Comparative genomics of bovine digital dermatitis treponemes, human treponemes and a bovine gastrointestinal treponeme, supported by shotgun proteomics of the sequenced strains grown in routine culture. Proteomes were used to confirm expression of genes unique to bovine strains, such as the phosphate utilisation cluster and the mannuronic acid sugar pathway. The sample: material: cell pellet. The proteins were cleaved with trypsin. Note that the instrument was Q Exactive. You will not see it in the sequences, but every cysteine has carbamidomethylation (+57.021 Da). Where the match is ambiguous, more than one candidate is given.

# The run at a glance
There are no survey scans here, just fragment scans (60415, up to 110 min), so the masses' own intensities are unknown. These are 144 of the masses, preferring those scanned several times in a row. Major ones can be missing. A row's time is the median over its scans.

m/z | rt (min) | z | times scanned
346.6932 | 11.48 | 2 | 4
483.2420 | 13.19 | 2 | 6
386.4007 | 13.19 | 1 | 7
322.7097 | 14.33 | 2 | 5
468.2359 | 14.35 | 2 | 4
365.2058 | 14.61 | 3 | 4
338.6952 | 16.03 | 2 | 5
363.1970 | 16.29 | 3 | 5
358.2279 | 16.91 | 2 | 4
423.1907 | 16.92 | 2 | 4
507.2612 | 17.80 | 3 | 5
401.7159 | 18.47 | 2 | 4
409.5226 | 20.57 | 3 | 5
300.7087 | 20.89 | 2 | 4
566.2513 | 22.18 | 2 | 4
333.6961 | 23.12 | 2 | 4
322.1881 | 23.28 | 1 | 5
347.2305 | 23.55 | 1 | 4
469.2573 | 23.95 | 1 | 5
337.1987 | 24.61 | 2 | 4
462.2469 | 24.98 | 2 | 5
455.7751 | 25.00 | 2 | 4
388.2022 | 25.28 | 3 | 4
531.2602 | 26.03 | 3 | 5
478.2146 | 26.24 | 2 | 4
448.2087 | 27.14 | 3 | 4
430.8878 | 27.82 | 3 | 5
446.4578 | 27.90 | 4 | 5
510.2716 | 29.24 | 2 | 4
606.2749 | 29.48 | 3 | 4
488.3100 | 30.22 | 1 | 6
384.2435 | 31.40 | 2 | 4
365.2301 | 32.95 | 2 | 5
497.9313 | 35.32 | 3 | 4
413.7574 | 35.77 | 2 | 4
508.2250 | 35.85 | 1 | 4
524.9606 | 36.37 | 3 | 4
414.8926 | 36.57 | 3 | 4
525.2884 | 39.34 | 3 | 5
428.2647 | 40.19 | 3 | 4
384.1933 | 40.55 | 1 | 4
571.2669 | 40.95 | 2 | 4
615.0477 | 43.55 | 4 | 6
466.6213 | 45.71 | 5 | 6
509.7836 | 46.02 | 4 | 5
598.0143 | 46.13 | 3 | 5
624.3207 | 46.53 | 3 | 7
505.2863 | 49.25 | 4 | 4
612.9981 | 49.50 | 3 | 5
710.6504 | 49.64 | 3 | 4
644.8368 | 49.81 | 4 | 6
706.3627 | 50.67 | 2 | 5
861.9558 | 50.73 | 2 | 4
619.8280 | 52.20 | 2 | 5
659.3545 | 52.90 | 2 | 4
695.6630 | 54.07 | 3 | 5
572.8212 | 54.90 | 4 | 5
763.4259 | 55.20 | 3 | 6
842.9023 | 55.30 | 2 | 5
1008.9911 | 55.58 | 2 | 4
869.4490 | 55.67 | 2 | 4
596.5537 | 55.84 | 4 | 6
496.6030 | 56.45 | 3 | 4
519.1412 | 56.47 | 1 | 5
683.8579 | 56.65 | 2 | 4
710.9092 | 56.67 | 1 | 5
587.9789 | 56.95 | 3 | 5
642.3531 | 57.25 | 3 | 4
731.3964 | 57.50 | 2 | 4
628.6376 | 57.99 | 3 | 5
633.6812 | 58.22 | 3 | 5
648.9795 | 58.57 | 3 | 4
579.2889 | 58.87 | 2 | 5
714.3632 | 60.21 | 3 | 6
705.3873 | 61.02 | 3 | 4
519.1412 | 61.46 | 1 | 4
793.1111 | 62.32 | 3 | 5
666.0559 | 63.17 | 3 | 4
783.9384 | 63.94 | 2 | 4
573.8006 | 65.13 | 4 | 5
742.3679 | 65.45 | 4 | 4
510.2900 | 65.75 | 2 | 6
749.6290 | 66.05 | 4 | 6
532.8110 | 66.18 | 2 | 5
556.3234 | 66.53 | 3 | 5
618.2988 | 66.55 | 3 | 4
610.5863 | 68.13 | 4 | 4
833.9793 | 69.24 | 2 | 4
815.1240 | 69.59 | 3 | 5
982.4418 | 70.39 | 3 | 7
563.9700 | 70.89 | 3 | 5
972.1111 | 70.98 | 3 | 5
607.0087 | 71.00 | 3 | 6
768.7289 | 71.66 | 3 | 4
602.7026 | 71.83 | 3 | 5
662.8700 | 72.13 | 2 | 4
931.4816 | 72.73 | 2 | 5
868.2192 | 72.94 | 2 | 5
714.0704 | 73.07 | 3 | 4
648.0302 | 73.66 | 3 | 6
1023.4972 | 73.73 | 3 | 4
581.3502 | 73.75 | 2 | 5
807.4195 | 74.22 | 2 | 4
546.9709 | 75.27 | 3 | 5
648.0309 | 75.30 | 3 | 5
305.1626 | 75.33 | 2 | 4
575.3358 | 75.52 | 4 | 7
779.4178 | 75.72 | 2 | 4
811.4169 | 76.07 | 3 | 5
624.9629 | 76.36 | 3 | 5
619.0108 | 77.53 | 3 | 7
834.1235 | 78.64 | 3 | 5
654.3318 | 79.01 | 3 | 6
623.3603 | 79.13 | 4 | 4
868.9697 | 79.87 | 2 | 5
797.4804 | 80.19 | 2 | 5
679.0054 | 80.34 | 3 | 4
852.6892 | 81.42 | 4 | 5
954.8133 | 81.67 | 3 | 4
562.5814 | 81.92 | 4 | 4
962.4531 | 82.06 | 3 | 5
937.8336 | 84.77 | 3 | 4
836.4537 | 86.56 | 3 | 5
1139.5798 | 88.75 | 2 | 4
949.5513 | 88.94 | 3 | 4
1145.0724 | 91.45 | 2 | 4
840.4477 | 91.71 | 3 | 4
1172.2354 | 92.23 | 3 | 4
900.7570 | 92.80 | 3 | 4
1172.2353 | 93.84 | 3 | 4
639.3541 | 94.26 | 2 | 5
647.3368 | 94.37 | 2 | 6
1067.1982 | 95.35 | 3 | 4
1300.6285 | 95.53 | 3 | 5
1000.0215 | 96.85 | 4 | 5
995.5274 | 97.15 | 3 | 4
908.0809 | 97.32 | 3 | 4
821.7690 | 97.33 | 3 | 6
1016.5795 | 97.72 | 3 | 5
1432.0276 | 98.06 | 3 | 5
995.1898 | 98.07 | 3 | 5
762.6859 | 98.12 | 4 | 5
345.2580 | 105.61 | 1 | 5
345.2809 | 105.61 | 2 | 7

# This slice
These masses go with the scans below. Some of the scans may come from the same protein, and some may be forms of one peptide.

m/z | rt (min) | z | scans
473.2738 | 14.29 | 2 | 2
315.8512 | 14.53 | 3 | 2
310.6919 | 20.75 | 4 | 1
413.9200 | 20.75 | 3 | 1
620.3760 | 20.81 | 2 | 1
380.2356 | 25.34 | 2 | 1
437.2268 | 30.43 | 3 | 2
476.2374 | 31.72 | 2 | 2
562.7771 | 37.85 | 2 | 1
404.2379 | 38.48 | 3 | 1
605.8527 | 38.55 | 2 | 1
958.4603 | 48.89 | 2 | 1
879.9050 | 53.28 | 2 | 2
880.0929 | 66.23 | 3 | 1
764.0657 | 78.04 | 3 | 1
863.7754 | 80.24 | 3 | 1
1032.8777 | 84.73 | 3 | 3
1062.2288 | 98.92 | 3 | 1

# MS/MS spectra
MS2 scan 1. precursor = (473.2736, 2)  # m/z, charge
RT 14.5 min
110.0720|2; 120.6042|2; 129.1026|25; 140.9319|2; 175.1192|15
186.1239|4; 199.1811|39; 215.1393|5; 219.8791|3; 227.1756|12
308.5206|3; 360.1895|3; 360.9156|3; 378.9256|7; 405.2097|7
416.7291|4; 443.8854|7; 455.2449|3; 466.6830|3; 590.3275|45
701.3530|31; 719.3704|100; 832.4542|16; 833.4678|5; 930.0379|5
Peptide call: IIEGKTER
Probability: 0.99
Source protein: Large ribosomal subunit protein bL19 (rplS, A0A0B7H1B0, Treponema phagedenis)
Peaks accounted for: 175.12 = y1 | 186.12 = int(GK) | 199.18 = a2 | 227.18 = b2 | 360.19 = y6^2 | 405.21 = y3 | 416.73 = y7^2 | 590.33 = y5 | 701.35 = y6-H2O | 719.37 = y6 | 832.45 = y7

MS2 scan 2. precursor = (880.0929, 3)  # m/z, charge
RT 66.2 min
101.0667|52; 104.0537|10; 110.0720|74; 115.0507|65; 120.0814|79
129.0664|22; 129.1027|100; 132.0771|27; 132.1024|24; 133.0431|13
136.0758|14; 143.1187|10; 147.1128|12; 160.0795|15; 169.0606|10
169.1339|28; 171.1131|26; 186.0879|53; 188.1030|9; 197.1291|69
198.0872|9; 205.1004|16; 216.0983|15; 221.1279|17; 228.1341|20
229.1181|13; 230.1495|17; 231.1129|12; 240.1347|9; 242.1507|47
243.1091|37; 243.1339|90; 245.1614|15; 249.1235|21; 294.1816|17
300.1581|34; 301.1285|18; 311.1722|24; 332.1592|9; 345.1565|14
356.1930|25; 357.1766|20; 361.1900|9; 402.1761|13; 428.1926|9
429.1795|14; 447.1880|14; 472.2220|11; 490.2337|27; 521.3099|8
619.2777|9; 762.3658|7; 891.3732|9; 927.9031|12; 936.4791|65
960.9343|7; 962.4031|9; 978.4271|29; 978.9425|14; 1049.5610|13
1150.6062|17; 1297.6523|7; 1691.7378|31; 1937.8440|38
Peptide call: MTKEEFDLACSELHYTPVLGGQL
Probability: 0.90
Source protein: Transketolase (FUT82_14175, A0A0B7GWV7, Treponema phagedenis)
Peaks accounted for: 104.05 = imm(M) | 110.07 = imm(H) | 120.08 = imm(F) | 132.10 = y1 | 133.04 = imm(C(cam)) | 136.08 = imm(Y) | 205.10 = a2 | 228.13 = int(LGG) | 242.15 = y2-H2O | 243.11 = int(GGQ) | 243.13 = y2-NH3 | 300.16 = y3-NH3 | 345.16 = int(LAC) | 356.19 = y4-H2O | 357.18 = y4-NH3 | 361.19 = b3 | 402.18 = int(HYT) | 472.22 = b4-H2O | 490.23 = b4 | 619.28 = b5 | 927.90 = b15^2 | 978.43 = b16^2 | 1691.74 = b14 | 1937.84 = b16-H2O
Likely interfering peptide: QSFTFTIGTEQNLFK [z=2] - 147.11 = y1 | 216.10 = b2 | 294.18 = y2 | 521.31 = y4 | 936.48 = y8 | 1049.56 = y9 | 1150.61 = y10

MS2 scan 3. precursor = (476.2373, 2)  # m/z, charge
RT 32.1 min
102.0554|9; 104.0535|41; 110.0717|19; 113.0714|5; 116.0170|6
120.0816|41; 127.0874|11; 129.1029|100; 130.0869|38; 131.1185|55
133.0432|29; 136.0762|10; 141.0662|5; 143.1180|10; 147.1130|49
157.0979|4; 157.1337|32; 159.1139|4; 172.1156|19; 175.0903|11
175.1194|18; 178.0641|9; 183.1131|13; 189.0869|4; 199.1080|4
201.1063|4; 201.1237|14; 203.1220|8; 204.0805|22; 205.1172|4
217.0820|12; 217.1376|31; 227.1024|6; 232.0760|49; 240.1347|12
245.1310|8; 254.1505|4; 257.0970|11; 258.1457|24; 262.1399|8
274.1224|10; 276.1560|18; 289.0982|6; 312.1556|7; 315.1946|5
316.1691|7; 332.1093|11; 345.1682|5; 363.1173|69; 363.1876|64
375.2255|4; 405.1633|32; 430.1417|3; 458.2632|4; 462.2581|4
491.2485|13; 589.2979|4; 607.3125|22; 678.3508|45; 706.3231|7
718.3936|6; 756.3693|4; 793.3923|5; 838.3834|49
Peptide call: ICAMLSEK
Probability: 0.99
Source protein: 1-phosphofructokinase (fruK, A0A0B7GSE7, Treponema phagedenis)
Peaks accounted for: 102.06 = imm(E) | 104.05 = imm(M) | 129.10 = y1-H2O | 130.09 = y1-NH3 | 133.04 = imm(C(cam)) | 147.11 = y1 | 258.15 = y2-H2O | 274.12 = b2 | 276.16 = y2 | 316.17 = int(AML) | 363.12 = int(CAM) | 363.19 = y3 | 458.26 = y4-H2O | 589.30 = y5-H2O | 607.31 = y5 | 678.35 = y6 | 838.38 = y7

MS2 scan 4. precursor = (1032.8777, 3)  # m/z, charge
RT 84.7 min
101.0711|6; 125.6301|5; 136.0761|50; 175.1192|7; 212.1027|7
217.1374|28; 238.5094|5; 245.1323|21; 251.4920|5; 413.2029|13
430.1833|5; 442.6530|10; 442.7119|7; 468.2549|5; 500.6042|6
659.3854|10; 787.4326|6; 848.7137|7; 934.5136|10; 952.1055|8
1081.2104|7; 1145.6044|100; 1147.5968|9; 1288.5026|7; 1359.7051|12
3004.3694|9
Peptide call: MIYTVTINPSLDYIIDVPNFQTGVLNR
Probability: 0.90
Source protein: 1-phosphofructokinase (fruK, A0A0B7GSE7, Treponema phagedenis)
Peaks accounted for: 101.07 = imm(Q) | 136.08 = imm(Y) | 175.12 = y1 | 212.10 = int(NP) | 217.14 = a2 | 245.13 = b2 | 413.20 = int(PSLD) | 659.39 = y6 | 934.51 = y8 | 1145.60 = y10 | 1359.71 = y12

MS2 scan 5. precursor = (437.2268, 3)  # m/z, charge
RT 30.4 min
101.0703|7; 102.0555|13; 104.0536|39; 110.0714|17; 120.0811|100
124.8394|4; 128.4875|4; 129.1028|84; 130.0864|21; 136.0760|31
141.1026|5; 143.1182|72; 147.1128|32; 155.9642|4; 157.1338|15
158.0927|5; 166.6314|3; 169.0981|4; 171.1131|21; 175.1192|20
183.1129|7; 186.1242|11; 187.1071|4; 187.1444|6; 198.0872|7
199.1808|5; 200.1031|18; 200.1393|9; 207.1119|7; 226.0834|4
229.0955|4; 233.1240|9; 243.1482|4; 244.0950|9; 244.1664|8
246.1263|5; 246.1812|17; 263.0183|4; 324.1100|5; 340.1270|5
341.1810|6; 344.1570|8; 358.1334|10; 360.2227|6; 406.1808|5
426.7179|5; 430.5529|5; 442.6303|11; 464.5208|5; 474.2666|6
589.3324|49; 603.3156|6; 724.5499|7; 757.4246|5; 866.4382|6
Peptide call: GKGVSFMENNVK
Probability: 0.90
Source protein: Transketolase (FUT82_14175, A0A0B7GWV7, Treponema phagedenis)
Peaks accounted for: 102.06 = imm(E) | 104.05 = imm(M) | 120.08 = imm(F) | 129.10 = y1-H2O | 130.09 = y1-NH3 | 147.11 = y1 | 169.10 = b2-NH3 | 186.12 = b2 | 243.15 = b3 | 246.18 = y2 | 340.13 = int(ENN-H2O) | 358.13 = int(ENN) | 360.22 = y3 | 474.27 = y4 | 603.32 = y5

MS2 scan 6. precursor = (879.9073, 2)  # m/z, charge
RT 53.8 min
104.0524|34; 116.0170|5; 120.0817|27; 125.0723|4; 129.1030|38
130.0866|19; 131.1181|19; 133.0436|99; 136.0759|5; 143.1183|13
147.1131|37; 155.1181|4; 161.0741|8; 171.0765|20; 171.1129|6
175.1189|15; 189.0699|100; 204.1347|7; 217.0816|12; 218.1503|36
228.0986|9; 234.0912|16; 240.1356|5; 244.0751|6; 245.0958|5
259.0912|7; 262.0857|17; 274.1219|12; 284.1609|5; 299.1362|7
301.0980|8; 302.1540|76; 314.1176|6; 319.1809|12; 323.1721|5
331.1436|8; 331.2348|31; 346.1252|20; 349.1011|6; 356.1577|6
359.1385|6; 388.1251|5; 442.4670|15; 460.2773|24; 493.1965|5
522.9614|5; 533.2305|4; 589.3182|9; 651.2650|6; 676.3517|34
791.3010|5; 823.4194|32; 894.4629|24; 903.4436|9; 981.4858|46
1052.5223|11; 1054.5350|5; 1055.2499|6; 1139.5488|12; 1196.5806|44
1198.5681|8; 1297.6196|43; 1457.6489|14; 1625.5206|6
Peptide call: MGLCTGSASAFSEELAK
Probability: 0.99
Source protein: 1-phosphofructokinase (fruK, A0A0B7GSE7, Treponema phagedenis)
Peaks accounted for: 104.05 = imm(M) | 120.08 = imm(F) | 129.10 = y1-H2O | 130.09 = y1-NH3 | 133.04 = imm(C(cam)) | 143.12 = int(GL-CO) | 147.11 = y1 | 161.07 = a2 | 171.11 = int(GL) | 189.07 = b2 | 217.08 = int(SE) | 218.15 = y2 | 234.09 = int(CT-CO) | 244.08 = int(CT-H2O) | 259.09 = int(EE) | 262.09 = int(CT) | 274.12 = int(LC) | 302.15 = b3 | 331.14 = int(GLC) | 331.23 = y3 | 346.13 = int(SEE) | 460.28 = y4 | 493.20 = int(FSEE) | 589.32 = y5 | 676.35 = y6 | 823.42 = y7 | 894.46 = y8 | 981.49 = y9 | 1052.52 = y10 | 1139.55 = y11 | 1196.58 = y12 | 1297.62 = y13 | 1457.65 = y14

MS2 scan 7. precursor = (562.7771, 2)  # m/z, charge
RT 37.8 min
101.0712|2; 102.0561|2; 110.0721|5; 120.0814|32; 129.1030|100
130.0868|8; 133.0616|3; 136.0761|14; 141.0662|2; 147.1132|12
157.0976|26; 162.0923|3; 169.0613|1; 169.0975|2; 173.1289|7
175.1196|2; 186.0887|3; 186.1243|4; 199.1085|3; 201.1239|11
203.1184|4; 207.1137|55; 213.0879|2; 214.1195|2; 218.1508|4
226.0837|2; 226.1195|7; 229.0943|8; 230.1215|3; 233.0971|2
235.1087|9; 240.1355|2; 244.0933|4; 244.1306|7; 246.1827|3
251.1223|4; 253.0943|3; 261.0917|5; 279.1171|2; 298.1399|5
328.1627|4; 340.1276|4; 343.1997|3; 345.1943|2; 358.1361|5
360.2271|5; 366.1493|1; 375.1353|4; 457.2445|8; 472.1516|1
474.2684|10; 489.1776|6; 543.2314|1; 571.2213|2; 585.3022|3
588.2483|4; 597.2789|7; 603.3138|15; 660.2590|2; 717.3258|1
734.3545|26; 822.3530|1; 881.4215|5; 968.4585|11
Compared with scan 5, the neutral mass is about 185.12 Da lighter. Recurring here: that scan's y1, y2, y3, y4 and y5.
Peptide call: GVSFMENNVK
Probability: 0.99
Source protein: Transketolase (FUT82_14175, A0A0B7GWV7, Treponema phagedenis)
Peaks accounted for: 102.06 = imm(E) | 120.08 = imm(F) | 129.10 = a2 | 130.09 = y1-NH3 | 147.11 = y1 | 157.10 = b2 | 186.12 = int(NV-CO) | 207.11 = int(SF-CO) | 214.12 = int(NV) | 226.08 = int(EN-H2O) | 226.12 = b3-H2O | 229.09 = int(NN) | 233.10 = int(ME-CO) | 235.11 = int(SF) | 244.09 = int(EN) | 244.13 = b3 | 246.18 = y2 | 251.12 = int(FM-CO) | 261.09 = int(ME) | 279.12 = int(FM) | 328.16 = int(NNV) | 340.13 = int(ENN-H2O) | 343.20 = y3-NH3 | 358.14 = int(ENN) | 360.23 = y3 | 366.15 = int(SFM) | 375.14 = int(MEN) | 457.24 = y4-NH3 | 474.27 = y4 | 489.18 = int(MENN) | 585.30 = y5-H2O | 603.31 = y5 | 717.33 = y6-NH3 | 734.35 = y6 | 881.42 = y7 | 968.46 = y8

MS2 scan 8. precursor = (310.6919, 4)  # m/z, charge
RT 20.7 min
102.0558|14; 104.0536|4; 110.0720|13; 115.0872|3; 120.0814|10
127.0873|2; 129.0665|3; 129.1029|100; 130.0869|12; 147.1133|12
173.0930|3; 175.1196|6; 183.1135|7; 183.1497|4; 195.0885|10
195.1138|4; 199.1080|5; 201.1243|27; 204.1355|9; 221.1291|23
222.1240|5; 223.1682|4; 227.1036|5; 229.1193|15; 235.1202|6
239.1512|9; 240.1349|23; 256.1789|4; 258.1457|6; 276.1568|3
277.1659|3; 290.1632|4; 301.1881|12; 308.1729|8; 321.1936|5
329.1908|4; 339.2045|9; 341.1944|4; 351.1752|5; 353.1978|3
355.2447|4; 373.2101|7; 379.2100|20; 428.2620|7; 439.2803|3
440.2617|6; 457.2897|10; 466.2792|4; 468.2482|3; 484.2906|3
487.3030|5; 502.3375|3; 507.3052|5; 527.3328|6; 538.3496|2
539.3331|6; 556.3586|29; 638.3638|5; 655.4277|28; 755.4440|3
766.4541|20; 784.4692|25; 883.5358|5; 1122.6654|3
Peptide call: VEKVEVVRPGK
Probability: 0.99
Source protein: Large ribosomal subunit protein bL19 (rplS, A0A0B7H1B0, Treponema phagedenis)
Peaks accounted for: 102.06 = imm(E) | 129.10 = y1-H2O | 130.09 = y1-NH3 | 147.11 = y1 | 201.12 = a2 | 204.14 = y2 | 229.12 = b2 | 301.19 = y3 | 339.20 = b3-H2O | 355.24 = int(VVR) | 439.28 = y4-H2O | 440.26 = y4-NH3 | 457.29 = y4 | 484.29 = int(EVVR) | 539.33 = y5-NH3 | 556.36 = y5 | 655.43 = y6 | 766.45 = y7-H2O | 784.47 = y7 | 883.54 = y8 | 1122.67 = y10-H2O

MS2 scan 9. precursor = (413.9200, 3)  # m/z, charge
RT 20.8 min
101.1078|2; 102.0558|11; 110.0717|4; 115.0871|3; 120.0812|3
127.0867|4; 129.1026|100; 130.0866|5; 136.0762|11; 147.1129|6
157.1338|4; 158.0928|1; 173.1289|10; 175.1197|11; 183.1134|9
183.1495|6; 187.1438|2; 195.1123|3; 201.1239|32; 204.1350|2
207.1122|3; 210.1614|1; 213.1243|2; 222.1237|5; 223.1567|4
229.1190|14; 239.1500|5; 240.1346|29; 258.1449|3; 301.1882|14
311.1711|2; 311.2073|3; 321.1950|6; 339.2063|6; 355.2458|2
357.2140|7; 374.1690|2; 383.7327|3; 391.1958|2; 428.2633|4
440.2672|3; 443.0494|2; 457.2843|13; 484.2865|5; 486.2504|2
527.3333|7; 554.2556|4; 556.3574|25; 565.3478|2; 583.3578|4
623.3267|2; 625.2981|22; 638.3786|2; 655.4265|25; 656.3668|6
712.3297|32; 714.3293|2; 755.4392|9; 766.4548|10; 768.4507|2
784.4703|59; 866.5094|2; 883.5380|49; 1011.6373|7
The same neutral mass as scan 8, at another charge and at about the same time. Recurring here: that scan's y1, y2, y3, y4, y5, y6, y7 and y8.
Peptide call: VEKVEVVRPGK
Probability: 0.99
Source protein: Large ribosomal subunit protein bL19 (rplS, A0A0B7H1B0, Treponema phagedenis)
Peaks accounted for: 101.11 = imm(K) | 102.06 = imm(E) | 129.10 = y1-H2O | 130.09 = y1-NH3 | 147.11 = y1 | 201.12 = a2 | 204.14 = y2 | 229.12 = b2 | 240.13 = int(EK-H2O) | 258.14 = int(EK) | 301.19 = y3 | 339.21 = b3-H2O | 355.25 = int(VVR) | 357.21 = b3 | 383.73 = y7-H2O^2 | 440.27 = y4-NH3 | 457.28 = y4 | 484.29 = int(EVVR) | 556.36 = y5 | 655.43 = y6 | 766.45 = y7-H2O | 784.47 = y7 | 866.51 = y8-NH3 | 883.54 = y8 | 1011.64 = y9

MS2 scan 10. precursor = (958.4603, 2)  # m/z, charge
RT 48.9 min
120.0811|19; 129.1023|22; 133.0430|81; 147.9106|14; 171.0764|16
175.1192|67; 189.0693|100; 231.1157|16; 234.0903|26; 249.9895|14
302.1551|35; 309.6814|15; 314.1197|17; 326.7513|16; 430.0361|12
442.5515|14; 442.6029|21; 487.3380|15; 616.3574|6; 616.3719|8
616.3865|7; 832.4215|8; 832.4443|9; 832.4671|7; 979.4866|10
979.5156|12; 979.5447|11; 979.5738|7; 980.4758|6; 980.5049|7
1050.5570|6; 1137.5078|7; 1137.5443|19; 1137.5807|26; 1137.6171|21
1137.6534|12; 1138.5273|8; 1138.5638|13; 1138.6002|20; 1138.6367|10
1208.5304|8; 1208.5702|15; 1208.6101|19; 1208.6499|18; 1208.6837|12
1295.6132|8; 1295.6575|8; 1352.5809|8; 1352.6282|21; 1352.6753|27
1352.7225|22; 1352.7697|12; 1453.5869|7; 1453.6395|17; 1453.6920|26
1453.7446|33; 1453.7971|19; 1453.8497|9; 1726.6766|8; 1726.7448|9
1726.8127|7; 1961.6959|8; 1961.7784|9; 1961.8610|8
Peptide call: MGLCTGSASAFSEELAKR picked at isotope +1
Probability: 0.99
Source protein: 1-phosphofructokinase (fruK, A0A0B7GSE7, Treponema phagedenis)
Peaks accounted for: 120.08 = imm(F) | 133.04 = imm(C(cam)) | 175.12 = y1 | 189.07 = b2 | 302.16 = b3 | 487.34 = y4 | 616.37 = y5 | 832.44 = y7 | 979.52 = y8 | 1050.56 = y9 | 1137.58 = y10 | 1208.61 = y11 | 1295.66 = y12 | 1352.68 = y13 | 1453.74 = y14 | 1726.81 = y16

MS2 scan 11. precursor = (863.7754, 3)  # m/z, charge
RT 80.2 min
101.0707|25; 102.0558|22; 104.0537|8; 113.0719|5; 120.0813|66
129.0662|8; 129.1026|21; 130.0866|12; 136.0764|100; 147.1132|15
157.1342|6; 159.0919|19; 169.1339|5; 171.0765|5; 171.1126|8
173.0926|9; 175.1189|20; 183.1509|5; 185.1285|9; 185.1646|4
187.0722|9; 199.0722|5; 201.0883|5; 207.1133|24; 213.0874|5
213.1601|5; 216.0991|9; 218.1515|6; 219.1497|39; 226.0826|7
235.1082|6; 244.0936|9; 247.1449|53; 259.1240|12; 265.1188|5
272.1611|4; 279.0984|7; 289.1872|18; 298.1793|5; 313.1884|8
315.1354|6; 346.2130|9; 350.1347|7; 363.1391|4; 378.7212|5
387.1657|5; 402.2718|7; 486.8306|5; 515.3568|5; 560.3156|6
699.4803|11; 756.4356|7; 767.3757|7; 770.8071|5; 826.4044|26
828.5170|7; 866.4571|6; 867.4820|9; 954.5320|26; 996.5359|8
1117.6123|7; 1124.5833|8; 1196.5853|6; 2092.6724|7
Peptide call: VFVLAGDGEMQEGQNWEALLLAAK
Probability: 0.90
Source protein: Transketolase (FUT82_14175, A0A0B7GWV7, Treponema phagedenis)
Peaks accounted for: 101.07 = imm(Q) | 102.06 = imm(E) | 104.05 = imm(M) | 120.08 = imm(F) | 129.10 = y1-H2O | 130.09 = y1-NH3 | 147.11 = y1 | 159.09 = imm(W) | 218.15 = y2 | 219.15 = a2 | 244.09 = int(AGD) | 247.14 = b2 | 272.16 = y3-NH3 | 289.19 = y3 | 346.21 = b3 | 387.17 = int(WEA) | 402.27 = y4 | 515.36 = y5 | 699.48 = y7 | 828.52 = y8

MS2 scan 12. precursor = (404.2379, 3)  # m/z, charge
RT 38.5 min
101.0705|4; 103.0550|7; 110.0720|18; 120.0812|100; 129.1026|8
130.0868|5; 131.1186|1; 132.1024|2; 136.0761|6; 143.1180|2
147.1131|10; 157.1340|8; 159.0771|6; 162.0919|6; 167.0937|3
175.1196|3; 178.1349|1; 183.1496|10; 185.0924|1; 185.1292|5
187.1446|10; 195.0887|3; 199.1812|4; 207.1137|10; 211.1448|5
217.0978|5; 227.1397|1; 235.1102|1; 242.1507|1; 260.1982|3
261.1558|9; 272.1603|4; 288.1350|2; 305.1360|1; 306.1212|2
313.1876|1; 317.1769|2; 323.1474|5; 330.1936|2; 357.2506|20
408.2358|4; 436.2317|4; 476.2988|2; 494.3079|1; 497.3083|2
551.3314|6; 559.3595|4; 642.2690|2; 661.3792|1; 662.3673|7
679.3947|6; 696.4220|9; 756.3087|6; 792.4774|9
Peptide call: FSALLQGHPIK
Probability: 0.99
Source protein: Transketolase (FUT82_14175, A0A0B7GWV7, Treponema phagedenis)
Peaks accounted for: 101.07 = imm(Q) | 110.07 = imm(H) | 120.08 = imm(F) | 129.10 = y1-H2O | 130.09 = y1-NH3 | 147.11 = y1 | 157.13 = int(AL-CO) | 159.08 = int(SA) | 167.09 = int(GH-CO) | 183.15 = int(PI-CO) | 185.13 = int(AL) | 195.09 = int(GH) | 207.11 = a2 | 211.14 = int(PI) | 217.10 = b2-H2O | 235.11 = b2 | 242.15 = int(LQ) | 260.20 = y2 | 272.16 = int(SAL) | 288.14 = b3-H2O | 323.15 = int(QGH) | 357.25 = y3 | 436.23 = int(LQGH) | 476.30 = y4-H2O | 494.31 = y4 | 551.33 = y5 | 662.37 = y6-NH3 | 679.39 = y6 | 792.48 = y7

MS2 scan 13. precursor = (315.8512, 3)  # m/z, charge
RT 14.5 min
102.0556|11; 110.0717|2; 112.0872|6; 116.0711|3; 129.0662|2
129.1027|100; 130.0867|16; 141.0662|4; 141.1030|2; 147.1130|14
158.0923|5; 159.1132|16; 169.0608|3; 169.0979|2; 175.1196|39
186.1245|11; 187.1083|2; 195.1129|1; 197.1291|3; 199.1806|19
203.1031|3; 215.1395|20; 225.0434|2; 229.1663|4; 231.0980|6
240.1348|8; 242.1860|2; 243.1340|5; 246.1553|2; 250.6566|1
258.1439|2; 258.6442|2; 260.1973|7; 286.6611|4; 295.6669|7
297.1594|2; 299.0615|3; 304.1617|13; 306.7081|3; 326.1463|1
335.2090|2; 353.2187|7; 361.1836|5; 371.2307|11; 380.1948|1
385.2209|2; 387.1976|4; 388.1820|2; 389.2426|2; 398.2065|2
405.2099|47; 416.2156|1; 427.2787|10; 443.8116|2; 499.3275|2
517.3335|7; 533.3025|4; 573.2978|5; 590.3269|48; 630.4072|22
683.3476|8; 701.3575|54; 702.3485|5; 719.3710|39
Same neutral mass as scan 1, at another charge and at about the same time. The peaks in common include scan 1's y1, y3, y5 and y6.
Peptide call: IIEGKTER
Probability: 0.99
Source protein: Large ribosomal subunit protein bL19 (rplS, A0A0B7H1B0, Treponema phagedenis)
Peaks accounted for: 102.06 = imm(E) | 112.09 = imm(R-NH3) | 158.09 = y1-NH3 | 175.12 = y1 | 186.12 = int(GK) | 199.18 = a2 | 203.10 = int(TE-CO) | 215.14 = int(IE-CO) | 231.10 = int(TE) | 243.13 = int(IE) | 258.64 = y4-NH3^2 | 286.66 = y5-H2O^2 | 295.67 = y5^2 | 304.16 = y2 | 387.20 = y3-H2O | 388.18 = y3-NH3 | 405.21 = y3 | 416.22 = int(EGKT) | 533.30 = y4 | 573.30 = y5-NH3 | 590.33 = y5 | 701.36 = y6-H2O | 702.35 = y6-NH3 | 719.37 = y6

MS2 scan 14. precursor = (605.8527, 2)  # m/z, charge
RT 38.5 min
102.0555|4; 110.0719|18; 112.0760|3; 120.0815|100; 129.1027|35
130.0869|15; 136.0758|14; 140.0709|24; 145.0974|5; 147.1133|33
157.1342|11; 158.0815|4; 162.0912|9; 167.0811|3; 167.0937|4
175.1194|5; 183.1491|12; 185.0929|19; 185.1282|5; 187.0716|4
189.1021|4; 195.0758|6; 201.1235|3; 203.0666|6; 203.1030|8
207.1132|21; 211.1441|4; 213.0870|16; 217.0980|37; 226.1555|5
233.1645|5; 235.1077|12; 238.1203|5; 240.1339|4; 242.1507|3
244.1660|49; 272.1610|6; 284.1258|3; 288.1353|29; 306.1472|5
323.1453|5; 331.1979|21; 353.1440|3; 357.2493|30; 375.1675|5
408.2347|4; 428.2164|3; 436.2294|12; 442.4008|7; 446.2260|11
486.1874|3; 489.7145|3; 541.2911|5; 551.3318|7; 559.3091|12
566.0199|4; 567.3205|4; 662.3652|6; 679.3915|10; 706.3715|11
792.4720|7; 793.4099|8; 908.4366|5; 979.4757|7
Same neutral mass as scan 12, in a different charge state and at about the same time. The peaks in common include that scan's b2, y1, y3, y5, y6 and y7.
Peptide call: FSALLQGHPIK
Probability: 0.95
Source protein: Transketolase (FUT82_14175, A0A0B7GWV7, Treponema phagedenis)
Peaks accounted for: 110.07 = imm(H) | 120.08 = imm(F) | 129.10 = y1-H2O | 130.09 = y1-NH3 | 147.11 = y1 | 157.13 = int(AL-CO) | 183.15 = int(PI-CO) | 185.13 = int(AL) | 207.11 = a2 | 211.14 = int(PI) | 217.10 = b2-H2O | 235.11 = b2 | 242.15 = int(LQ) | 272.16 = int(SAL) | 288.14 = b3-H2O | 306.15 = b3 | 323.15 = int(QGH) | 357.25 = y3 | 436.23 = int(LQGH) | 551.33 = y5 | 662.37 = y6-NH3 | 679.39 = y6 | 792.47 = y7
Likely interfering peptide: ETADSFIDSPK [z=2] - 244.17 = y2 | 331.20 = y3 | 446.23 = y4 | 559.31 = y5 | 793.41 = y7 | 908.44 = y8 | 979.48 = y9

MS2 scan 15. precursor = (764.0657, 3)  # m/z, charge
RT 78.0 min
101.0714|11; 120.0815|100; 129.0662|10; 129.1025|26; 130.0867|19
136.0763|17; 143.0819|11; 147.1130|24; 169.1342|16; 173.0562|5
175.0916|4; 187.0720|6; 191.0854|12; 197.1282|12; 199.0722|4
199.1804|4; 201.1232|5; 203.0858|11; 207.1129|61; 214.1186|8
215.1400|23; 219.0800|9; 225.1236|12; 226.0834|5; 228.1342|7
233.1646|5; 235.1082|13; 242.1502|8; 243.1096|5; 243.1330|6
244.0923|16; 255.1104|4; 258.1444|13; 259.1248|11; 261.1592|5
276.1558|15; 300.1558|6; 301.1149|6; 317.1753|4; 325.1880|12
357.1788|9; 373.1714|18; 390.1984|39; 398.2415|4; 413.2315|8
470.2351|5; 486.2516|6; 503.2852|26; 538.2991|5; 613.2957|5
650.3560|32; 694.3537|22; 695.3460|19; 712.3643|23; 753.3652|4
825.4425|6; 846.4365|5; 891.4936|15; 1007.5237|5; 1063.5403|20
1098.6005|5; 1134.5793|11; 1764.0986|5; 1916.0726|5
Peptide call: ELGAQNVLISMAGDGALFINEK
Probability: 0.99
Source protein: 1-phosphofructokinase (fruK, A0A0B7GSE7, Treponema phagedenis)
Peaks accounted for: 101.07 = imm(Q) | 120.08 = imm(F) | 129.07 = int(GA) | 129.10 = y1-H2O | 130.09 = y1-NH3 | 147.11 = y1 | 173.06 = int(GD) | 175.09 = int(MA-CO) | 191.09 = int(SM-CO) | 201.12 = int(IS) | 203.09 = int(MA) | 214.12 = int(NV) | 215.14 = a2 | 219.08 = int(SM) | 225.12 = b2-H2O | 226.08 = int(NE-H2O) | 228.13 = int(IN) | 233.16 = int(LF-CO) | 242.15 = int(LGA) | 243.11 = int(QN) | 243.13 = b2 | 244.09 = int(NE) | 258.14 = y2-H2O | 261.16 = int(LF) | 276.16 = y2 | 300.16 = b3 | 301.11 = int(AGDG) | 357.18 = int(INE) | 373.17 = y3-NH3 | 390.20 = y3 | 486.25 = y4-NH3 | 503.29 = y4 | 613.30 = b6 | 650.36 = y5 | 694.35 = b7-H2O | 712.36 = b7 | 825.44 = b8 | 891.49 = y8 | 1063.54 = y10 | 1134.58 = y11

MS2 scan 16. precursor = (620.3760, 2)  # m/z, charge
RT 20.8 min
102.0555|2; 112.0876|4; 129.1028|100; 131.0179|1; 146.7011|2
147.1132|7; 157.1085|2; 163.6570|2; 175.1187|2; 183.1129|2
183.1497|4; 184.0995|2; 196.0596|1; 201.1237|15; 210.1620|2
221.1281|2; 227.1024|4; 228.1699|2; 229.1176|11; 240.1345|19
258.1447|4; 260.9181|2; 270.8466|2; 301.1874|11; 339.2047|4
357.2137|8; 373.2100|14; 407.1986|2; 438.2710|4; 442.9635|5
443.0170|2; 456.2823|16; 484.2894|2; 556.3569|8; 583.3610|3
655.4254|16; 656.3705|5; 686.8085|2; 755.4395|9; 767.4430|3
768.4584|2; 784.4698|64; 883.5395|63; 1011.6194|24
Same neutral mass as scan 9, at another charge and at about the same time. The peaks in common include that scan's b2, b3, y1, y3, y5, y6, y7 and y8.
Peptide call: VEKVEVVRPGK
Probability: 0.99
Source protein: Large ribosomal subunit protein bL19 (rplS, A0A0B7H1B0, Treponema phagedenis)
Peaks accounted for: 102.06 = imm(E) | 112.09 = imm(R-NH3) | 129.10 = y1-H2O | 147.11 = y1 | 201.12 = a2 | 228.17 = int(KV) | 229.12 = b2 | 240.13 = int(EK-H2O) | 258.14 = int(EK) | 301.19 = y3 | 339.20 = b3-H2O | 357.21 = b3 | 438.27 = b4-H2O | 456.28 = b4 | 484.29 = int(EVVR) | 556.36 = y5 | 655.43 = y6 | 767.44 = y7-NH3 | 784.47 = y7 | 883.54 = y8

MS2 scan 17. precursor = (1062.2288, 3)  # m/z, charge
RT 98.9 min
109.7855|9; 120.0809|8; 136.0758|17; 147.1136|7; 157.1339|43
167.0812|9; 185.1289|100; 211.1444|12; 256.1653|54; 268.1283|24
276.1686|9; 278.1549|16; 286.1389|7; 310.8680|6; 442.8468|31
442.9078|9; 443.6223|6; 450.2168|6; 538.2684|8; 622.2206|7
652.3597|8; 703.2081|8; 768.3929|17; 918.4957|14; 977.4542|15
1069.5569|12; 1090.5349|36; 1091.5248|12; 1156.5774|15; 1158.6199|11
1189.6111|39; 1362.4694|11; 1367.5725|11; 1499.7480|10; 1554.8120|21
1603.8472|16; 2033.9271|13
Peptide call: IAALQDDDILVLAGSIPSTLSSTLYVDIMK and a sodium ion in place of a proton (+21.982 Da), position not fixed by the fragments
Probability: 0.40
Not ruled out: none of these, 0.60
Source protein: 1-phosphofructokinase (fruK, A0A0B7GSE7, Treponema phagedenis), if the peptide is right
Peaks accounted for: 136.08 = imm(Y) | 147.11 = y1 | 157.13 = a2 | 185.13 = b2 | 211.14 = int(IP) | 256.17 = b3 | 268.13 = int(PST-H2O) | 278.15 = y2 | 286.14 = int(PST) | 768.39 = y6 | 977.45 = b9 | 1069.56 = y9 | 1090.53 = b10 | 1156.58 = y10 | 1189.61 = b11 | 1499.75 = b15-H2O | 1554.81 = y14

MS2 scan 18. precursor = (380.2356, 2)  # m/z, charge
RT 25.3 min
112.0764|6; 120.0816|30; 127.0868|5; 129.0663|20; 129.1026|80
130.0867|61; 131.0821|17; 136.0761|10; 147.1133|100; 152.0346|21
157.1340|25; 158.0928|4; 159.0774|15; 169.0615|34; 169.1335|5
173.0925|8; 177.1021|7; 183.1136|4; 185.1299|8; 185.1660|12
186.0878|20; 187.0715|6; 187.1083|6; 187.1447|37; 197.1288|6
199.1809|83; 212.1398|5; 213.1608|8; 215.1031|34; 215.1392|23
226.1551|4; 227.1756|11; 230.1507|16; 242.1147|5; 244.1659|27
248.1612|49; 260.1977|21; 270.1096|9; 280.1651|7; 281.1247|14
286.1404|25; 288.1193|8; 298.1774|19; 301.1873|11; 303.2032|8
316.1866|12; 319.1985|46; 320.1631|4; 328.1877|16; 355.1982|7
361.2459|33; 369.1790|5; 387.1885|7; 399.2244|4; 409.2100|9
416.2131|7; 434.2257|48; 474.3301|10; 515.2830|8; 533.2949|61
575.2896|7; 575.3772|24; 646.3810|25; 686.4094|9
Peptide call: IIVDATK
Probability: 0.95
Source protein: 1-phosphofructokinase (fruK, A0A0B7GSE7, Treponema phagedenis)
Peaks accounted for: 129.10 = y1-H2O | 130.09 = y1-NH3 | 147.11 = y1 | 159.08 = int(DA-CO) | 173.09 = int(AT) | 185.17 = int(IV-CO) | 187.07 = int(DA) | 187.11 = int(VD-CO) | 199.18 = a2 | 213.16 = int(IV) | 215.10 = int(VD) | 227.18 = b2 | 230.15 = y2-H2O | 248.16 = y2 | 270.11 = int(DAT-H2O) | 286.14 = int(VDA) | 288.12 = int(DAT) | 301.19 = y3-H2O | 319.20 = y3 | 328.19 = int(IVD) | 387.19 = int(VDAT) | 399.22 = int(IVDA) | 416.21 = y4-H2O | 434.23 = y4 | 515.28 = y5-H2O | 533.29 = y5 | 646.38 = y6

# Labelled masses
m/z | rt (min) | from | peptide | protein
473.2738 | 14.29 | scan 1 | IIEGKTER | rplS
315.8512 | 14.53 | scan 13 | IIEGKTER | rplS
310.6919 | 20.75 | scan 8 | VEKVEVVRPGK | rplS
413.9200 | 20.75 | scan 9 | VEKVEVVRPGK | rplS
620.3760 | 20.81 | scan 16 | VEKVEVVRPGK | rplS
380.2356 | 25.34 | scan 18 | IIVDATK | fruK
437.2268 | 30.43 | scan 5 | GKGVSFMENNVK | Transketolase (A0A0B7GWV7)
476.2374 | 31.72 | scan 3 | ICAMLSEK | fruK
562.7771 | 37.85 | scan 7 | GVSFMENNVK | Transketolase (A0A0B7GWV7)
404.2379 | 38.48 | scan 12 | FSALLQGHPIK | Transketolase (A0A0B7GWV7)
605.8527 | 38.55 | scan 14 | FSALLQGHPIK | Transketolase (A0A0B7GWV7)
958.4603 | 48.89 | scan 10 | MGLCTGSASAFSEELAKR picked at isotope +1 | fruK
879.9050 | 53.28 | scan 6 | MGLCTGSASAFSEELAK | fruK
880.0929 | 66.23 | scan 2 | MTKEEFDLACSELHYTPVLGGQL | Transketolase (A0A0B7GWV7)
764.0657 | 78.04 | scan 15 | ELGAQNVLISMAGDGALFINEK | fruK
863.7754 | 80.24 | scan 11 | VFVLAGDGEMQEGQNWEALLLAAK | Transketolase (A0A0B7GWV7)
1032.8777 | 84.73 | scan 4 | MIYTVTINPSLDYIIDVPNFQTGVLNR | fruK
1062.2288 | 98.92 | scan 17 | IAALQDDDILVLAGSIPSTLSSTLYVDIMK with a sodium ion in place of a proton (+21.982 Da) (unlocalised) (only a guess) | fruK, if the peptide is right

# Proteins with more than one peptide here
- Scans 1, 8, 9, 13 and 16: 2 peptides of Large ribosomal subunit protein bL19 (rplS, A0A0B7H1B0, Treponema phagedenis). These scans cover residues 32-39 and 81-91 of its 118 residues.
- Scans 2, 5, 7, 11, 12 and 14: 5 peptides of Transketolase (FUT82_14175, A0A0B7GWV7, Treponema phagedenis). These scans cover residues 94-104, 139-162, 237-248 and 254-276 of its 276 residues.
- Scans 3, 4, 6, 10, 15 and 18: 6 peptides of 1-phosphofructokinase (fruK, A0A0B7GSE7, Treponema phagedenis). These scans cover residues 1-27, 67-74, 159-165, 209-230 and 273-290 of its 304 residues. Scan 17 may belong here too.